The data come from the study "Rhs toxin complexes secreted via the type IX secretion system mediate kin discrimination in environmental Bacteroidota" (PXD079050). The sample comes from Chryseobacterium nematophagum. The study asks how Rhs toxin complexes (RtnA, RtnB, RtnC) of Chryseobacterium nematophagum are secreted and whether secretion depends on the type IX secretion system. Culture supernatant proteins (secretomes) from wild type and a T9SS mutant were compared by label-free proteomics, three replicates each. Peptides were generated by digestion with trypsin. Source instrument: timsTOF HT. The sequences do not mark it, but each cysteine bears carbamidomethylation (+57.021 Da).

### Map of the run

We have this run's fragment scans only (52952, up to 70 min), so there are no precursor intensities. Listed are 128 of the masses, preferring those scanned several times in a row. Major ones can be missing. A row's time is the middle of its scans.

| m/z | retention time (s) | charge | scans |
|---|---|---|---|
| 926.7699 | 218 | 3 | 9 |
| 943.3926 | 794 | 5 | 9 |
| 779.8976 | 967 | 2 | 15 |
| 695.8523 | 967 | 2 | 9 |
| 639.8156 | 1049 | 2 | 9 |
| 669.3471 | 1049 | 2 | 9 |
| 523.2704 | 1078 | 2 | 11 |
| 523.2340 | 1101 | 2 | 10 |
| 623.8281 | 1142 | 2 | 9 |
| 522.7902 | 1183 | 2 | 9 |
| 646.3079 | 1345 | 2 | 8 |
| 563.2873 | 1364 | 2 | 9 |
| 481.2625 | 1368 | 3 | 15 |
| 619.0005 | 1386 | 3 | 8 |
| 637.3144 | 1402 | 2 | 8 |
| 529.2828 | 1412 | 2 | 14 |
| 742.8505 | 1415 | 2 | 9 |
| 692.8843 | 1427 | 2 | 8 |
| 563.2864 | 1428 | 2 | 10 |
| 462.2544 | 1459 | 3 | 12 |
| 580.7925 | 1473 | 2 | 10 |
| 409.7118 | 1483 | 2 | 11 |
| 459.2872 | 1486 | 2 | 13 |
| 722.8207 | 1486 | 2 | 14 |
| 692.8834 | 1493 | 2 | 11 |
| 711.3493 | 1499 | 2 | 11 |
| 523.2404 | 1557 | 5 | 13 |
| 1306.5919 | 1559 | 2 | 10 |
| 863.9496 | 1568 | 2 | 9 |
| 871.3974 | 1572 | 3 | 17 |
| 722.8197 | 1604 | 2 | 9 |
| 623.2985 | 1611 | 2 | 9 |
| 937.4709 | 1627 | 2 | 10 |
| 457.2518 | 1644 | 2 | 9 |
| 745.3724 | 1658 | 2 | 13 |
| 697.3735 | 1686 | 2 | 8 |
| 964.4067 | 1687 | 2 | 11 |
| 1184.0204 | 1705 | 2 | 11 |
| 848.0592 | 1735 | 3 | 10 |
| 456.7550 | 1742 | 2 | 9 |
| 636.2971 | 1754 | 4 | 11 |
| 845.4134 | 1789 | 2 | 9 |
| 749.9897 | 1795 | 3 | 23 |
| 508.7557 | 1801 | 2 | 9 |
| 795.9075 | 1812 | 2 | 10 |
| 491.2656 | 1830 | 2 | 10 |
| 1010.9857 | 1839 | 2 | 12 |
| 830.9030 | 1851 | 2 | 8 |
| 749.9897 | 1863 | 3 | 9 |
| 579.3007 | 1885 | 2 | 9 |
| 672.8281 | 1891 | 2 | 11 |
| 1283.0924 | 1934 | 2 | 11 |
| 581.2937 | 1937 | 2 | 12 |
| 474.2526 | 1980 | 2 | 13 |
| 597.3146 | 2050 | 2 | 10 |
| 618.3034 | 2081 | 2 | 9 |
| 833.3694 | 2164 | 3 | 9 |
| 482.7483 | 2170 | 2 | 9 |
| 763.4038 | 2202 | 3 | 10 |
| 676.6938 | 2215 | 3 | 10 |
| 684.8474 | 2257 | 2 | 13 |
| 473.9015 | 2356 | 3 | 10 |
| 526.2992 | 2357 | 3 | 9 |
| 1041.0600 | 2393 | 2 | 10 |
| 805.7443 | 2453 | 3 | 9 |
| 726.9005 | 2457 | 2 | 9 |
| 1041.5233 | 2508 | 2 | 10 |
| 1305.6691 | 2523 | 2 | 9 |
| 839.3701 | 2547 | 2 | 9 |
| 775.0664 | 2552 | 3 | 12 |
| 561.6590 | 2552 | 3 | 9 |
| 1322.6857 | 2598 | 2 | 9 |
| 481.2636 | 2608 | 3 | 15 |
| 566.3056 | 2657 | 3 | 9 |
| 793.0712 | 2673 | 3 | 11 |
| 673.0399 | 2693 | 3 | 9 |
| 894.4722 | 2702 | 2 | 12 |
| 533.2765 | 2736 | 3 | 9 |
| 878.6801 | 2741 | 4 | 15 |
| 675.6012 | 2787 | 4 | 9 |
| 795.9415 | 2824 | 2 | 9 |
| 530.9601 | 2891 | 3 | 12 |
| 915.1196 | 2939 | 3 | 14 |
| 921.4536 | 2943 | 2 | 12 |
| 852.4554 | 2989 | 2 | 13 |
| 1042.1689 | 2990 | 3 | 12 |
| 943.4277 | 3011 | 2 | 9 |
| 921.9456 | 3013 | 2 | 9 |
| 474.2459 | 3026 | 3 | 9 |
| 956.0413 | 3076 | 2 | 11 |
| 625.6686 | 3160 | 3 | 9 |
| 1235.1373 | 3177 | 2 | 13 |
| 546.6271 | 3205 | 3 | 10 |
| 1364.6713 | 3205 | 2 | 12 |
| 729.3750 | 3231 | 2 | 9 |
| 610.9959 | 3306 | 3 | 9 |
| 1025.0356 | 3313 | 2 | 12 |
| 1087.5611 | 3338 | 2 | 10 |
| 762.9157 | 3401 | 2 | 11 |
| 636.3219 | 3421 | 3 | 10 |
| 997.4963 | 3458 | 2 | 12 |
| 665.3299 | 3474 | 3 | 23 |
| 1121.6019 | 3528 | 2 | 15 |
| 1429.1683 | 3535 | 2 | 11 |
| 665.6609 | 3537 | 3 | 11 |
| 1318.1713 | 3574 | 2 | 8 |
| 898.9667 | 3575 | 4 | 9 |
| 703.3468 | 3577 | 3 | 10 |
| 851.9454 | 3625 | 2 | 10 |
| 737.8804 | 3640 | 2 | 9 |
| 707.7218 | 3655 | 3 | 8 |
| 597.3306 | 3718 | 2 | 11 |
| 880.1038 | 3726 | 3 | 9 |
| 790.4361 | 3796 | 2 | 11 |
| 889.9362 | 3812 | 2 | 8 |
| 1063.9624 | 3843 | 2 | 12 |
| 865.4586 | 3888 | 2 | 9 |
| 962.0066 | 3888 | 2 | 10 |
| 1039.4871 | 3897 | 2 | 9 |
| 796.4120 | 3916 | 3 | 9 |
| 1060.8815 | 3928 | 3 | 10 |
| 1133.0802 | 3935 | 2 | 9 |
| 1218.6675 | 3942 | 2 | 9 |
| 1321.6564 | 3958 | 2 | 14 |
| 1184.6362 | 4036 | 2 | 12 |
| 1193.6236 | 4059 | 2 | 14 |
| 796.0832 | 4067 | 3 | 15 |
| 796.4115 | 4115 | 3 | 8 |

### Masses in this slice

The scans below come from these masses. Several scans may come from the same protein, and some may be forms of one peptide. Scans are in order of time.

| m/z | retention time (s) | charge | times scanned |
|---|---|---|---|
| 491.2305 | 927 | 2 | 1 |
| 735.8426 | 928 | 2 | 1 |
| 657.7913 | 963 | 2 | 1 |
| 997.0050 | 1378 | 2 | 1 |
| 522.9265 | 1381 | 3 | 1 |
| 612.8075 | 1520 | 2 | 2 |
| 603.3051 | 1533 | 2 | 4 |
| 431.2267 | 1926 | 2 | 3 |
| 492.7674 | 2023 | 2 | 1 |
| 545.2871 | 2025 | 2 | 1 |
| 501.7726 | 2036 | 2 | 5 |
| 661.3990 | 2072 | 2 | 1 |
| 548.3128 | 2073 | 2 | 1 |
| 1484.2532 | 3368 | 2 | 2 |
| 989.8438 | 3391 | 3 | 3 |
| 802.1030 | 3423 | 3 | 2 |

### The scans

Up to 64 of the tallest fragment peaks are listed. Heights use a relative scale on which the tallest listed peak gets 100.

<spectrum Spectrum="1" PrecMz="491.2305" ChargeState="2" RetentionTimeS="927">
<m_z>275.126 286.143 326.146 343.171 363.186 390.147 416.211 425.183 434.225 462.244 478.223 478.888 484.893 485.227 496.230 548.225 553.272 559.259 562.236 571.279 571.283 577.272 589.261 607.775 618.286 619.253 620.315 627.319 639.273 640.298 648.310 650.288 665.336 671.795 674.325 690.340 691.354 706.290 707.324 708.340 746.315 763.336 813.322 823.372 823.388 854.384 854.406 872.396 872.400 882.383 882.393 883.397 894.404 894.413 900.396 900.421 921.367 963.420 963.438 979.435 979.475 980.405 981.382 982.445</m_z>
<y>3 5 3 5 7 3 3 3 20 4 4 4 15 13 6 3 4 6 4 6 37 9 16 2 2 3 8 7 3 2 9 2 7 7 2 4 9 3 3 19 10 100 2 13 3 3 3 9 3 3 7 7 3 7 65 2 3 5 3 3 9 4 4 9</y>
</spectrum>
Top hit: SADHHASEK
Confidence: very likely, 90%
Runners-up: none
Marked peaks: 363.186 [y3+], 434.225 [y4+], 571.283 [y5+], 286.143 [y5++], 708.340 [y6+], 823.372 [y7+], 894.404 [y8+], 548.225 [b5+], 619.253 [b6+], 706.290 [b7+], 416.211 [y4-H2O+], 553.272 [y5-H2O+]

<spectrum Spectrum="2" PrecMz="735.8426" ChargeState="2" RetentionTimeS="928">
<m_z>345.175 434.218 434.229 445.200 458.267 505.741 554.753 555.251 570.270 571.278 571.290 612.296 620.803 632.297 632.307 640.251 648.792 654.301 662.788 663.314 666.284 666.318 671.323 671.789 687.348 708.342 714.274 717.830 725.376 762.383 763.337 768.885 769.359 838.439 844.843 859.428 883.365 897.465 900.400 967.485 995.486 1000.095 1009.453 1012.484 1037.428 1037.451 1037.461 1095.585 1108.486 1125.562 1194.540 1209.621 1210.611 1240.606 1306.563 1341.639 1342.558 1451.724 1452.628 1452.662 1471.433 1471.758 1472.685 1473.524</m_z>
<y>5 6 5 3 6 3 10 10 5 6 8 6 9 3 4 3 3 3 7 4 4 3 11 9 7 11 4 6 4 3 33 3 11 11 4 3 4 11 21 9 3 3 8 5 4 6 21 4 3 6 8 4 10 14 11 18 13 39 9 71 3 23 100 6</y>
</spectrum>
Compared with scan 1, this peptide measures about 489.22 Da heavier. Recurring here: that scan's y4+, y5+ and y6+. Shifted by that mass: scan 1's b5+ to 1037.451 (b9+ here), b6+ to 1108.486 (b10+ here).
Top hit: RGEFSADHHASEK
Confidence: very likely, 90%
Runners-up: none
Marked peaks: 434.229 [y4+], 571.278 [y5+], 708.342 [y6+], 763.337 [b7+], 900.400 [b8+], 1037.451 [b9+], 1108.486 [b10+], 554.753 [b10++], 662.788 [b12++], 345.175 [y3-H2O+], 648.792 [y12-H2O++], 883.365 [b8-NH3+], 1306.563 [b12-H2O+], 1009.453 [a9+], 555.251 [b10++ isotope]

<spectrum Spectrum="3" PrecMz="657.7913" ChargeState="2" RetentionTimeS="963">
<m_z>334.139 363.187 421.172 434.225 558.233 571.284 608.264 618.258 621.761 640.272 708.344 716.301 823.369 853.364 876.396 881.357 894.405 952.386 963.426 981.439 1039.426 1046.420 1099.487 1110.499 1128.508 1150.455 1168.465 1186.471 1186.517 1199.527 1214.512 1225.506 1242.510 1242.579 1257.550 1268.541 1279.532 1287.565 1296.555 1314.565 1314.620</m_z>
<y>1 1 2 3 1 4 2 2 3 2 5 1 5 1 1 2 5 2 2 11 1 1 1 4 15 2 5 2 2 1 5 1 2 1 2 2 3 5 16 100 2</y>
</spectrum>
Relative to scan 2, the neutral mass is about 156.10 Da lighter. Recurring here: scan 2's y4+, y5+ and y6+. Moved by the same mass: scan 2's b9+ to 881.357 (b8+ here), b10+ to 952.386 (b9+ here).
Top hit: GEFSADHHASEK
Confidence: near certain, 99%
Runners-up: none
Marked peaks: 363.187 [y3+], 434.225 [y4+], 571.284 [y5+], 708.344 [y6+], 823.369 [y7+], 894.405 [y8+], 981.439 [y9+], 1128.508 [y10+], 1257.550 [y11+], 334.139 [b3+], 421.172 [b4+], 881.357 [b8+], 952.386 [b9+], 1039.426 [b10+], 1168.465 [b11+], 876.396 [y8-H2O+], 963.426 [y9-H2O+], 1110.499 [y10-H2O+], 1150.455 [b11-H2O+], 853.364 [a8+], 1314.565 [precursor+]

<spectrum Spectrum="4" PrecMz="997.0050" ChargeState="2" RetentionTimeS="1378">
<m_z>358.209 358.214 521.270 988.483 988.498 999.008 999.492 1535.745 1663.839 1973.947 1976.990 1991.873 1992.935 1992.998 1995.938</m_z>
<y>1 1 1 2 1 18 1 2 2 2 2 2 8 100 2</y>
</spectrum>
Top hit: LSEKPLHCIHQEYPNK
Confidence: very likely, 90%
Runners-up: none
Marked peaks: 358.209 [y3+], 521.270 [y4+], 1535.745 [y12+], 1663.839 [y13+], 988.483 [precursor-NH3++], 1992.998 [precursor+]

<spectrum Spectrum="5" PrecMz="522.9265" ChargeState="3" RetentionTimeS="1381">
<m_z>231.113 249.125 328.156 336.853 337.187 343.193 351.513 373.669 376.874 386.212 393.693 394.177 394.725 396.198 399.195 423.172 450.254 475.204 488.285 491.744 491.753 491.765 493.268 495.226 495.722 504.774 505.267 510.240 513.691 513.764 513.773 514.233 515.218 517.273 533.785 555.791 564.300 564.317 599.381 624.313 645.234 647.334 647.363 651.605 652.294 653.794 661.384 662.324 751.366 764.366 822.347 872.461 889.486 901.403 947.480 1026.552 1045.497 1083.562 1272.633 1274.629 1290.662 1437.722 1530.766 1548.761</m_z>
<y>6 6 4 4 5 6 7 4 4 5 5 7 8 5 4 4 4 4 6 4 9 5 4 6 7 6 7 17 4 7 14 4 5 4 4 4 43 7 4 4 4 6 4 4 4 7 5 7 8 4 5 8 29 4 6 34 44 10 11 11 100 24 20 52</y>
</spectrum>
Top hit: EFYTHTGTLRGER
Confidence: near certain, 99%
Runners-up: none
Marked peaks: 394.725 [y7++], 889.486 [y8+], 1026.552 [y9+], 513.773 [y9++], 564.300 [y10++], 1290.662 [y11+], 1437.722 [y12+], 386.212 [y7-NH3++], 872.461 [y8-NH3+], 504.774 [y9-H2O++], 505.267 [y9-NH3++], 555.791 [y10-NH3++], 1272.633 [y11-H2O+], 249.125 [a2+]

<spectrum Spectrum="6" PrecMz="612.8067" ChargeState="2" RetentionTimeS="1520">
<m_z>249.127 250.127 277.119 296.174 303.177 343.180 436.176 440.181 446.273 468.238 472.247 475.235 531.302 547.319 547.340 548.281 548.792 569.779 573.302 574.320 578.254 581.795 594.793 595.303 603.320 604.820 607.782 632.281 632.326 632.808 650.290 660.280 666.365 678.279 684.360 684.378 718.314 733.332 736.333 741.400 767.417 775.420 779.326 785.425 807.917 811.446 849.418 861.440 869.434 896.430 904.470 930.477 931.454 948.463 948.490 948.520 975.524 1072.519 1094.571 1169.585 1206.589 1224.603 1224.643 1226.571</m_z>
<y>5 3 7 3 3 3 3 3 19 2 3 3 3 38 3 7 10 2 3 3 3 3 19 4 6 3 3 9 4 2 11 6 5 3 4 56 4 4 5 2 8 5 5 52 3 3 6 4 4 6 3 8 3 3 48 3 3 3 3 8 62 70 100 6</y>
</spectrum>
Against scan 5, this peptide measures about 342.16 Da lighter. Moved by the same mass: that scan's y8+ to 547.319 (y5+ here), y9+ to 684.378 (y6+ here), y11+ to 948.490 (y8+ here).
Top hit: EFYTHTGTLR
Confidence: near certain, 99%
Runners-up: none
Marked peaks: 446.273 [y4+], 547.319 [y5+], 684.378 [y6+], 785.425 [y7+], 948.490 [y8+], 548.281 [y9++], 277.119 [b2+], 440.181 [b3+], 678.279 [b5+], 779.326 [b6+], 666.365 [y6-H2O+], 767.417 [y7-H2O+], 930.477 [y8-H2O+], 931.454 [y8-NH3+], 660.280 [b5-H2O+], 249.127 [a2+], 650.290 [a5+], 1224.603 [precursor+]

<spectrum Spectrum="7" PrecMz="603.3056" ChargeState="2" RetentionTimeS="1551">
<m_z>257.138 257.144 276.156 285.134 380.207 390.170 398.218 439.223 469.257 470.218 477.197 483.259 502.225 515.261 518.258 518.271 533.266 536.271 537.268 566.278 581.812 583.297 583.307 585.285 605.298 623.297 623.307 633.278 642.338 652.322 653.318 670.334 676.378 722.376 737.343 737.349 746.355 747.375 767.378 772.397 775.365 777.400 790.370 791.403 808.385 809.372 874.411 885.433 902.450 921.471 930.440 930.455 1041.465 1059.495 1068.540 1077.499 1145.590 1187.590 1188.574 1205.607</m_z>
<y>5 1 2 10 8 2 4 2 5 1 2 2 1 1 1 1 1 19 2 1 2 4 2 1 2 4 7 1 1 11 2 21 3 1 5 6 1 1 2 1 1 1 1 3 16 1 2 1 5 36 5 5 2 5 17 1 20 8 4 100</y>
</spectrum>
Top hit: HFLANSPYEK
Confidence: near certain, 99%
Runners-up: none
Marked peaks: 276.156 [y2+], 439.223 [y3+], 536.271 [y4+], 623.307 [y5+], 737.349 [y6+], 808.385 [y7+], 921.471 [y8+], 1068.540 [y9+], 285.134 [b2+], 398.218 [b3+], 469.257 [b4+], 583.297 [b5+], 670.334 [b6+], 767.378 [b7+], 930.440 [b8+], 1059.495 [b9+], 518.258 [y4-H2O+], 605.298 [y5-H2O+], 790.370 [y7-H2O+], 380.207 [b3-H2O+], 566.278 [b5-NH3+], 652.322 [b6-H2O+], 1041.465 [b9-H2O+], 257.138 [a2+], 642.338 [a6+], 902.450 [a8+], 477.197 [internal SPYE]

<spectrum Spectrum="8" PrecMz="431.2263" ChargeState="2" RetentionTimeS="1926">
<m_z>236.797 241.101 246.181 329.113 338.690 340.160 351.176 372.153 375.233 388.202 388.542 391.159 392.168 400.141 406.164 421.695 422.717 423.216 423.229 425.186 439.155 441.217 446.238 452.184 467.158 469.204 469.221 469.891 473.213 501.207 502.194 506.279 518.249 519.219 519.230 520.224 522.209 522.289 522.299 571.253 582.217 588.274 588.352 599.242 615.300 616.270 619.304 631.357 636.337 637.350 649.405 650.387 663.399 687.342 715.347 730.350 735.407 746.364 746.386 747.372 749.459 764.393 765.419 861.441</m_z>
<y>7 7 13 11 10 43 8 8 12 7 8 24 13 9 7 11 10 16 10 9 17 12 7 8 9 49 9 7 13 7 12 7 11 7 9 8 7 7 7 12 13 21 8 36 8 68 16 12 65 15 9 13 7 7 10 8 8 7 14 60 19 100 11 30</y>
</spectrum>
Top hit: PQNEFVK
Confidence: near certain, 99%
Runners-up: none
Marked peaks: 246.181 [y2+], 522.289 [y4+], 636.337 [y5+], 764.393 [y6+], 340.160 [b3+], 469.204 [b4+], 616.270 [b5+], 715.347 [b6+], 619.304 [y5-NH3+], 746.386 [y6-H2O+], 747.372 [y6-NH3+], 452.184 [b4-NH3+], 599.242 [b5-NH3+], 588.274 [a5+], 687.342 [a6+], 422.717 [precursor-NH3++], 861.441 [precursor+], 372.153 [internal QNE], 391.159 [internal NEF], 519.219 [internal QNEF]

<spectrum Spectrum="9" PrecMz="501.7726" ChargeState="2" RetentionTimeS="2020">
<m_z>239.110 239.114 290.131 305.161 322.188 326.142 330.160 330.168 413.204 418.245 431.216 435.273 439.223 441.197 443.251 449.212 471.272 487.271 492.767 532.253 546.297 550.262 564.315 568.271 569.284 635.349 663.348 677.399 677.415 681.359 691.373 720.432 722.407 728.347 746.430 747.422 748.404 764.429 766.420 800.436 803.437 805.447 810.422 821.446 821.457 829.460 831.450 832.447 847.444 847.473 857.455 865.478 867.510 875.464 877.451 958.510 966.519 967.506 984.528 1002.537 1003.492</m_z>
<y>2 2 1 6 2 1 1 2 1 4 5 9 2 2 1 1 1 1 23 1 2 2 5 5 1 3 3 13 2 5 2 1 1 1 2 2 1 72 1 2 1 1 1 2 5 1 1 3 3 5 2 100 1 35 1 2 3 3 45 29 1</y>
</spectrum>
Top hit: HTSLELFR
Confidence: near certain, 99%
Runners-up: none
Marked peaks: 322.188 [y2+], 435.273 [y3+], 564.315 [y4+], 677.399 [y5+], 764.429 [y6+], 865.478 [y7+], 239.114 [b2+], 326.142 [b3+], 568.271 [b5+], 681.359 [b6+], 305.161 [y2-NH3+], 418.245 [y3-NH3+], 546.297 [y4-H2O+], 746.430 [y6-H2O+], 847.473 [y7-H2O+], 550.262 [b5-H2O+], 663.348 [b6-H2O+], 810.422 [b7-H2O+], 492.767 [precursor-H2O++], 1002.537 [precursor+], 330.168 [internal SLE], 431.216 [internal TSLE], 443.251 [internal SLEL]

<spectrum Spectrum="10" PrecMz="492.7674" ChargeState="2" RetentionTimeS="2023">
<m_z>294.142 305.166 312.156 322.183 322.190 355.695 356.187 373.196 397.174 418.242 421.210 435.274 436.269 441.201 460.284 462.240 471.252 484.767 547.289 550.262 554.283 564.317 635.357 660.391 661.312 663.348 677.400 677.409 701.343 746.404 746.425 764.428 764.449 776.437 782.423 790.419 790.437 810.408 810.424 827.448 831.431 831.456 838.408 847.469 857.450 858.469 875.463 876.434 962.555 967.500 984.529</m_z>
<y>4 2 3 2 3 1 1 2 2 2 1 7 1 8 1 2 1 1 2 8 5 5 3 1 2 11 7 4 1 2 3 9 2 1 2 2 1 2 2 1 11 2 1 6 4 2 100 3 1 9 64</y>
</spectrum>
Compared with scan 9, this peptide measures about 18.01 Da lighter. Recurring here: scan 9's y2+, y3+, y4+, y5+ and y6+. Moved by the same mass: that scan's b5+ to 550.262, b6+ to 663.348, y7+ to 847.469.
Top hit: HT(-18.01)SLELFR
Confidence: very likely, 85%
Runners-up: none
Marked peaks: 322.190 [y2+], 435.274 [y3+], 564.317 [y4+], 677.400 [y5+], 764.428 [y6+], 847.469 [y7+], 550.262 [b5+], 663.348 [b6+], 810.408 [b7+], 305.166 [y2-NH3+], 418.242 [y3-NH3+], 547.289 [y4-NH3+], 746.425 [y6-H2O+], 635.357 [a6+], 782.423 [a7+], 984.529 [precursor+]

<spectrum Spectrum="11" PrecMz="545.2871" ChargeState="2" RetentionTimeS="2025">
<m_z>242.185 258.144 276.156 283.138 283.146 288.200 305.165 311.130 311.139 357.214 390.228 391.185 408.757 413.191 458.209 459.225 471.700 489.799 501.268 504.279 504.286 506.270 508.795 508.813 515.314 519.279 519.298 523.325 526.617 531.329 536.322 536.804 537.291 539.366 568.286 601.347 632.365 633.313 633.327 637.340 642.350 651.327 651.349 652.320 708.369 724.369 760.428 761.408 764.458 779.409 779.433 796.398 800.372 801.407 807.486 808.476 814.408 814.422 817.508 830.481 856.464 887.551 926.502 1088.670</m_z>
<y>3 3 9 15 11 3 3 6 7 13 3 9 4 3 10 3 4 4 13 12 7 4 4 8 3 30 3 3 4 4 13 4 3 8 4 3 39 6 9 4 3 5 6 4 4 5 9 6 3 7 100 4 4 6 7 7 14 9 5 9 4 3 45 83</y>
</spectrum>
Top hit: YFFLKDEK
Confidence: near certain, 99%
Runners-up: none
Marked peaks: 276.156 [y2+], 391.185 [y3+], 519.279 [y4+], 632.365 [y5+], 779.433 [y6+], 926.502 [y7+], 311.139 [b2+], 458.209 [b3+], 814.408 [b6+], 258.144 [y2-H2O+], 501.268 [y4-H2O+], 796.398 [b6-H2O+], 283.146 [a2+], 242.185 [internal LK], 357.214 [internal LKD], 504.286 [internal FLKD], 536.322 [internal FFLK]

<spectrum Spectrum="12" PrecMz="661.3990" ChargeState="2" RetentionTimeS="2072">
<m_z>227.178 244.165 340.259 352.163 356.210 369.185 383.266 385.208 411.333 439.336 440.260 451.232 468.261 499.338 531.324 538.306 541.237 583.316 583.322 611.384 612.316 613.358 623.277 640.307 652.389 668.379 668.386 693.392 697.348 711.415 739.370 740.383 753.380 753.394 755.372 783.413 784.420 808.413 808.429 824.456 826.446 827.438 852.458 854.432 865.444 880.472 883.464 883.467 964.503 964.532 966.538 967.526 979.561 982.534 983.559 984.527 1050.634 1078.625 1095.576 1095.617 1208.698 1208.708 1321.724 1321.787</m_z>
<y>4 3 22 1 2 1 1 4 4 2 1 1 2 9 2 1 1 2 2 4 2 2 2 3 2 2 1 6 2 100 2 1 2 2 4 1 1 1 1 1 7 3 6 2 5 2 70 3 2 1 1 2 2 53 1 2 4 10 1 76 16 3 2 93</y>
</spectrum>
Top hit: IILVGDPDRVPK
Confidence: near certain, 99%
Runners-up: none
Marked peaks: 244.165 [y2+], 499.338 [y4+], 711.415 [y6+], 356.210 [y6++], 826.446 [y7+], 883.464 [y8+], 982.534 [y9+], 1095.617 [y10+], 1208.698 [y11+], 227.178 [b2+], 340.259 [b3+], 439.336 [b4+], 611.384 [b6+], 979.561 [b9+], 1078.625 [b10+], 808.429 [y7-H2O+], 865.444 [y8-H2O+], 964.532 [y9-H2O+], 411.333 [a4+], 1050.634 [a10+], 652.389 [precursor-H2O++], 1321.787 [precursor+], 383.266 [internal ILVG], 385.208 [internal LVGD]

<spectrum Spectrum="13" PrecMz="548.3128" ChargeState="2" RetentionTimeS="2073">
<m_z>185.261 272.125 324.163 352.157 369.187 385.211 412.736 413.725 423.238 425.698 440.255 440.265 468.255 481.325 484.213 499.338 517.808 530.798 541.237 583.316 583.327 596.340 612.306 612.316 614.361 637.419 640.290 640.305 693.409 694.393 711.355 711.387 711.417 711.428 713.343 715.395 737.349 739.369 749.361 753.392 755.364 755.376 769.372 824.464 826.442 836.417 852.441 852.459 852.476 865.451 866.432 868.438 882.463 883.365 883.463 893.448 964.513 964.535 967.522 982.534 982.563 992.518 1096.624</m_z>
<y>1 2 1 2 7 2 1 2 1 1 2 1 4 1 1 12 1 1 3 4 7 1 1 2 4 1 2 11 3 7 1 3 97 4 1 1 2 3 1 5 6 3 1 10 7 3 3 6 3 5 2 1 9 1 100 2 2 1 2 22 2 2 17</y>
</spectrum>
Against scan 12, the neutral mass is about 226.17 Da lighter. The peaks in common include that scan's y4+, y6+, y7+, y8+ and y9+. Shifted by that mass: that scan's b6+ to 385.211 (b4+ here), b9+ to 753.392 (b7+ here), b10+ to 852.459 (b8+ here).
Top hit: LVGDPDRVPK
Confidence: near certain, 99%
Runners-up: none
Marked peaks: 499.338 [y4+], 614.361 [y5+], 711.417 [y6+], 826.442 [y7+], 413.725 [y7++], 883.463 [y8+], 982.534 [y9+], 385.211 [b4+], 753.392 [b7+], 852.459 [b8+], 481.325 [y4-H2O+], 693.409 [y6-H2O+], 694.393 [y6-NH3+], 865.451 [y8-H2O+], 866.432 [y8-NH3+], 964.513 [y9-H2O+], 824.464 [a8+], 272.125 [internal VGD], 369.187 [internal PDR], 468.255 [internal PDRV], 484.213 [internal DPDR]

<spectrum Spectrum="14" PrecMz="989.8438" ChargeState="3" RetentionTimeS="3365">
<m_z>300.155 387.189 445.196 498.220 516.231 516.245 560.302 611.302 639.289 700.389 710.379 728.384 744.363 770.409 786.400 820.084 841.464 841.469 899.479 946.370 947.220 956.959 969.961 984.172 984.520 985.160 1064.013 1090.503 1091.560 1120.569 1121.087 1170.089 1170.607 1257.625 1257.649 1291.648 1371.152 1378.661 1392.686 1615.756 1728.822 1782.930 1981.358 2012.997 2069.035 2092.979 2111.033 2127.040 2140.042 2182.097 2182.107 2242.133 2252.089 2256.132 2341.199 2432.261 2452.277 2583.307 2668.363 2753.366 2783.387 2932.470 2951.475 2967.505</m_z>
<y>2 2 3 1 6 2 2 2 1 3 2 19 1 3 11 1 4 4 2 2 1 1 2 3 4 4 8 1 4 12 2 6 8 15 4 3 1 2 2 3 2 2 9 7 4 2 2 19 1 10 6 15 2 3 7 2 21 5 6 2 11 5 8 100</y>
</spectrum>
Top hit: LADSELVLNDDGSVYHLNLLPEDIANK
Confidence: near certain, 99%
Runners-up: none
Marked peaks: 560.302 [y5+], 786.400 [y7+], 899.479 [y8+], 770.409 [y13++], 1782.930 [y16+], 2012.997 [y18+], 2127.040 [y19+], 1064.013 [y19++], 1120.569 [y20++], 1170.089 [y21++], 2452.277 [y22+], 2668.363 [y24+], 2783.387 [y25+], 300.155 [b3+], 387.189 [b4+], 516.231 [b5+], 728.384 [b7+], 841.464 [b8+], 1728.822 [b16+], 2069.035 [b19+], 2182.107 [b20+], 1091.560 [b20++], 498.220 [b5-H2O+], 611.302 [b6-H2O+], 710.379 [b7-H2O+], 969.961 [b18-NH3++], 700.389 [a7+], 984.172 [precursor-NH3+++], 2967.505 [precursor+], 445.196 [internal DSEL]

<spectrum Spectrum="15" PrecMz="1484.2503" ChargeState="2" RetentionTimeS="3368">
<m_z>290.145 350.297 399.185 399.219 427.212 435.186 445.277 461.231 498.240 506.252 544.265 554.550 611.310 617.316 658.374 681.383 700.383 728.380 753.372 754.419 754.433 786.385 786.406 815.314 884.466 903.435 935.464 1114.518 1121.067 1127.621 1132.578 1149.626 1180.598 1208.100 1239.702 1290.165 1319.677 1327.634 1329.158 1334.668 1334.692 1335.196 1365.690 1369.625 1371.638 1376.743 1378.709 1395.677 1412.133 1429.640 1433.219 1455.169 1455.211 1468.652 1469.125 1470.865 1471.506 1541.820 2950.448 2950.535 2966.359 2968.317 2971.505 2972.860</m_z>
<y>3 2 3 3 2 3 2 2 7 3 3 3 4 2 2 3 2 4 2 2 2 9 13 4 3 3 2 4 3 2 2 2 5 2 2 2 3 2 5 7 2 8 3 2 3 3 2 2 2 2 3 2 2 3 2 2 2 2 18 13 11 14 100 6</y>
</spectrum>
Top hit: LADSELVLNDDGSVYHLNLLPEDIANK
Confidence: toss-up, 60%
Runners-up: none
Marked peaks: 445.277 [y4+], 786.406 [y7+], 1239.702 [y11+], 1376.743 [y12+], 1334.668 [y24++], 728.380 [b7+], 611.310 [b6-H2O+], 700.383 [a7+]

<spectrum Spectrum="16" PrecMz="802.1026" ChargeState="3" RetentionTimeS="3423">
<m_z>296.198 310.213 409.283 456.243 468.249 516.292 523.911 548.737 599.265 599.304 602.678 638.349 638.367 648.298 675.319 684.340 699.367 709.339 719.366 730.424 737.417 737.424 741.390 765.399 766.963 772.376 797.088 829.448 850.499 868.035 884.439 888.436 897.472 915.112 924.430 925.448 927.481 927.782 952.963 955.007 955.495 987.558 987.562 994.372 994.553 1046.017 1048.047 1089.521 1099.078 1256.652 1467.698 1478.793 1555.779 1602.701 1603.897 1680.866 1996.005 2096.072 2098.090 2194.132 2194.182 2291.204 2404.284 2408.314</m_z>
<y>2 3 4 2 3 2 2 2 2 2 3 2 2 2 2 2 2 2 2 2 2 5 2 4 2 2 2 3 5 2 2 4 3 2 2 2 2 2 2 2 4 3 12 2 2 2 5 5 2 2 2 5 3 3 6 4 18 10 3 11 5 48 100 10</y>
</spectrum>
Top hit: IPVVSDLSDYQTVHLVGLSFSK
Confidence: near certain, 99%
Runners-up: none
Marked peaks: 468.249 [y4+], 638.349 [y6+], 737.417 [y7+], 850.499 [y8+], 987.562 [y9+], 1478.793 [y13+], 1680.866 [y15+], 897.472 [y16++], 955.007 [y17++], 1996.005 [y18+], 1048.047 [y19++], 2194.132 [y20+], 2291.204 [y21+], 310.213 [b3+], 409.283 [b4+], 2404.284 [precursor+], 296.198 [internal PVV]

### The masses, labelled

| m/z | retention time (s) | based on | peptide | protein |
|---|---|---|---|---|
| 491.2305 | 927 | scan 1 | SADHHASEK | Uridine phosphorylase (A0A3M7TG84) |
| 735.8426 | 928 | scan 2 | RGEFSADHHASEK | Uridine phosphorylase (A0A3M7TG84) |
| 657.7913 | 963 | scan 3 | GEFSADHHASEK | Uridine phosphorylase (A0A3M7TG84) |
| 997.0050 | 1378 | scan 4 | LSEKPLHCIHQEYPNK | DUF2891 domain-containing protein (A0A3M7LAI5) |
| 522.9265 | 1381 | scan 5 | EFYTHTGTLRGER | Uridine phosphorylase (A0A3M7TG84) |
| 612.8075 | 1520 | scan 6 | EFYTHTGTLR | Uridine phosphorylase (A0A3M7TG84) |
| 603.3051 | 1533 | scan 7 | HFLANSPYEK | Uridine phosphorylase (A0A3M7TG84) |
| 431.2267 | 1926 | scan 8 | PQNEFVK | DUF2891 domain-containing protein (A0A3M7LAI5) |
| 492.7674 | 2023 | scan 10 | HT(-18.01)SLELFR | Uridine phosphorylase (A0A3M7TG84) |
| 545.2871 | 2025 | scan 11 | YFFLKDEK | DUF2891 domain-containing protein (A0A3M7LAI5) |
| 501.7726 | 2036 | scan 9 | HTSLELFR | Uridine phosphorylase (A0A3M7TG84) |
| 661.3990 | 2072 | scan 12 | IILVGDPDRVPK | Uridine phosphorylase (A0A3M7TG84) |
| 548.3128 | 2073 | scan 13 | LVGDPDRVPK | Uridine phosphorylase (A0A3M7TG84) |
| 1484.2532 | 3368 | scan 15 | LADSELVLNDDGSVYHLNLLPEDIANK (uncertain) | Uridine phosphorylase (A0A3M7TG84), if the peptide is right |
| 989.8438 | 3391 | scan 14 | LADSELVLNDDGSVYHLNLLPEDIANK | Uridine phosphorylase (A0A3M7TG84) |
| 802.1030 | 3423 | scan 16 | IPVVSDLSDYQTVHLVGLSFSK | DUF2891 domain-containing protein (A0A3M7LAI5) |

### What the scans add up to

- Scans 1, 2, 3, 5, 6, 7, 9, 10, 12, 13 and 14: 10 peptides of Uridine phosphorylase (D1631_10225, A0A3M7TG84). These scans cover residues 5-43, 59-71, 108-115, 159-168 and 260-272 of its 284 residues. Scan 15 may belong here too.
- Scans 4, 8, 11 and 16: 4 peptides of DUF2891 domain-containing protein (D1632_09125, A0A3M7LAI5). These scans cover residues 31-46, 219-226, 254-260 and 277-298 of its 355 residues.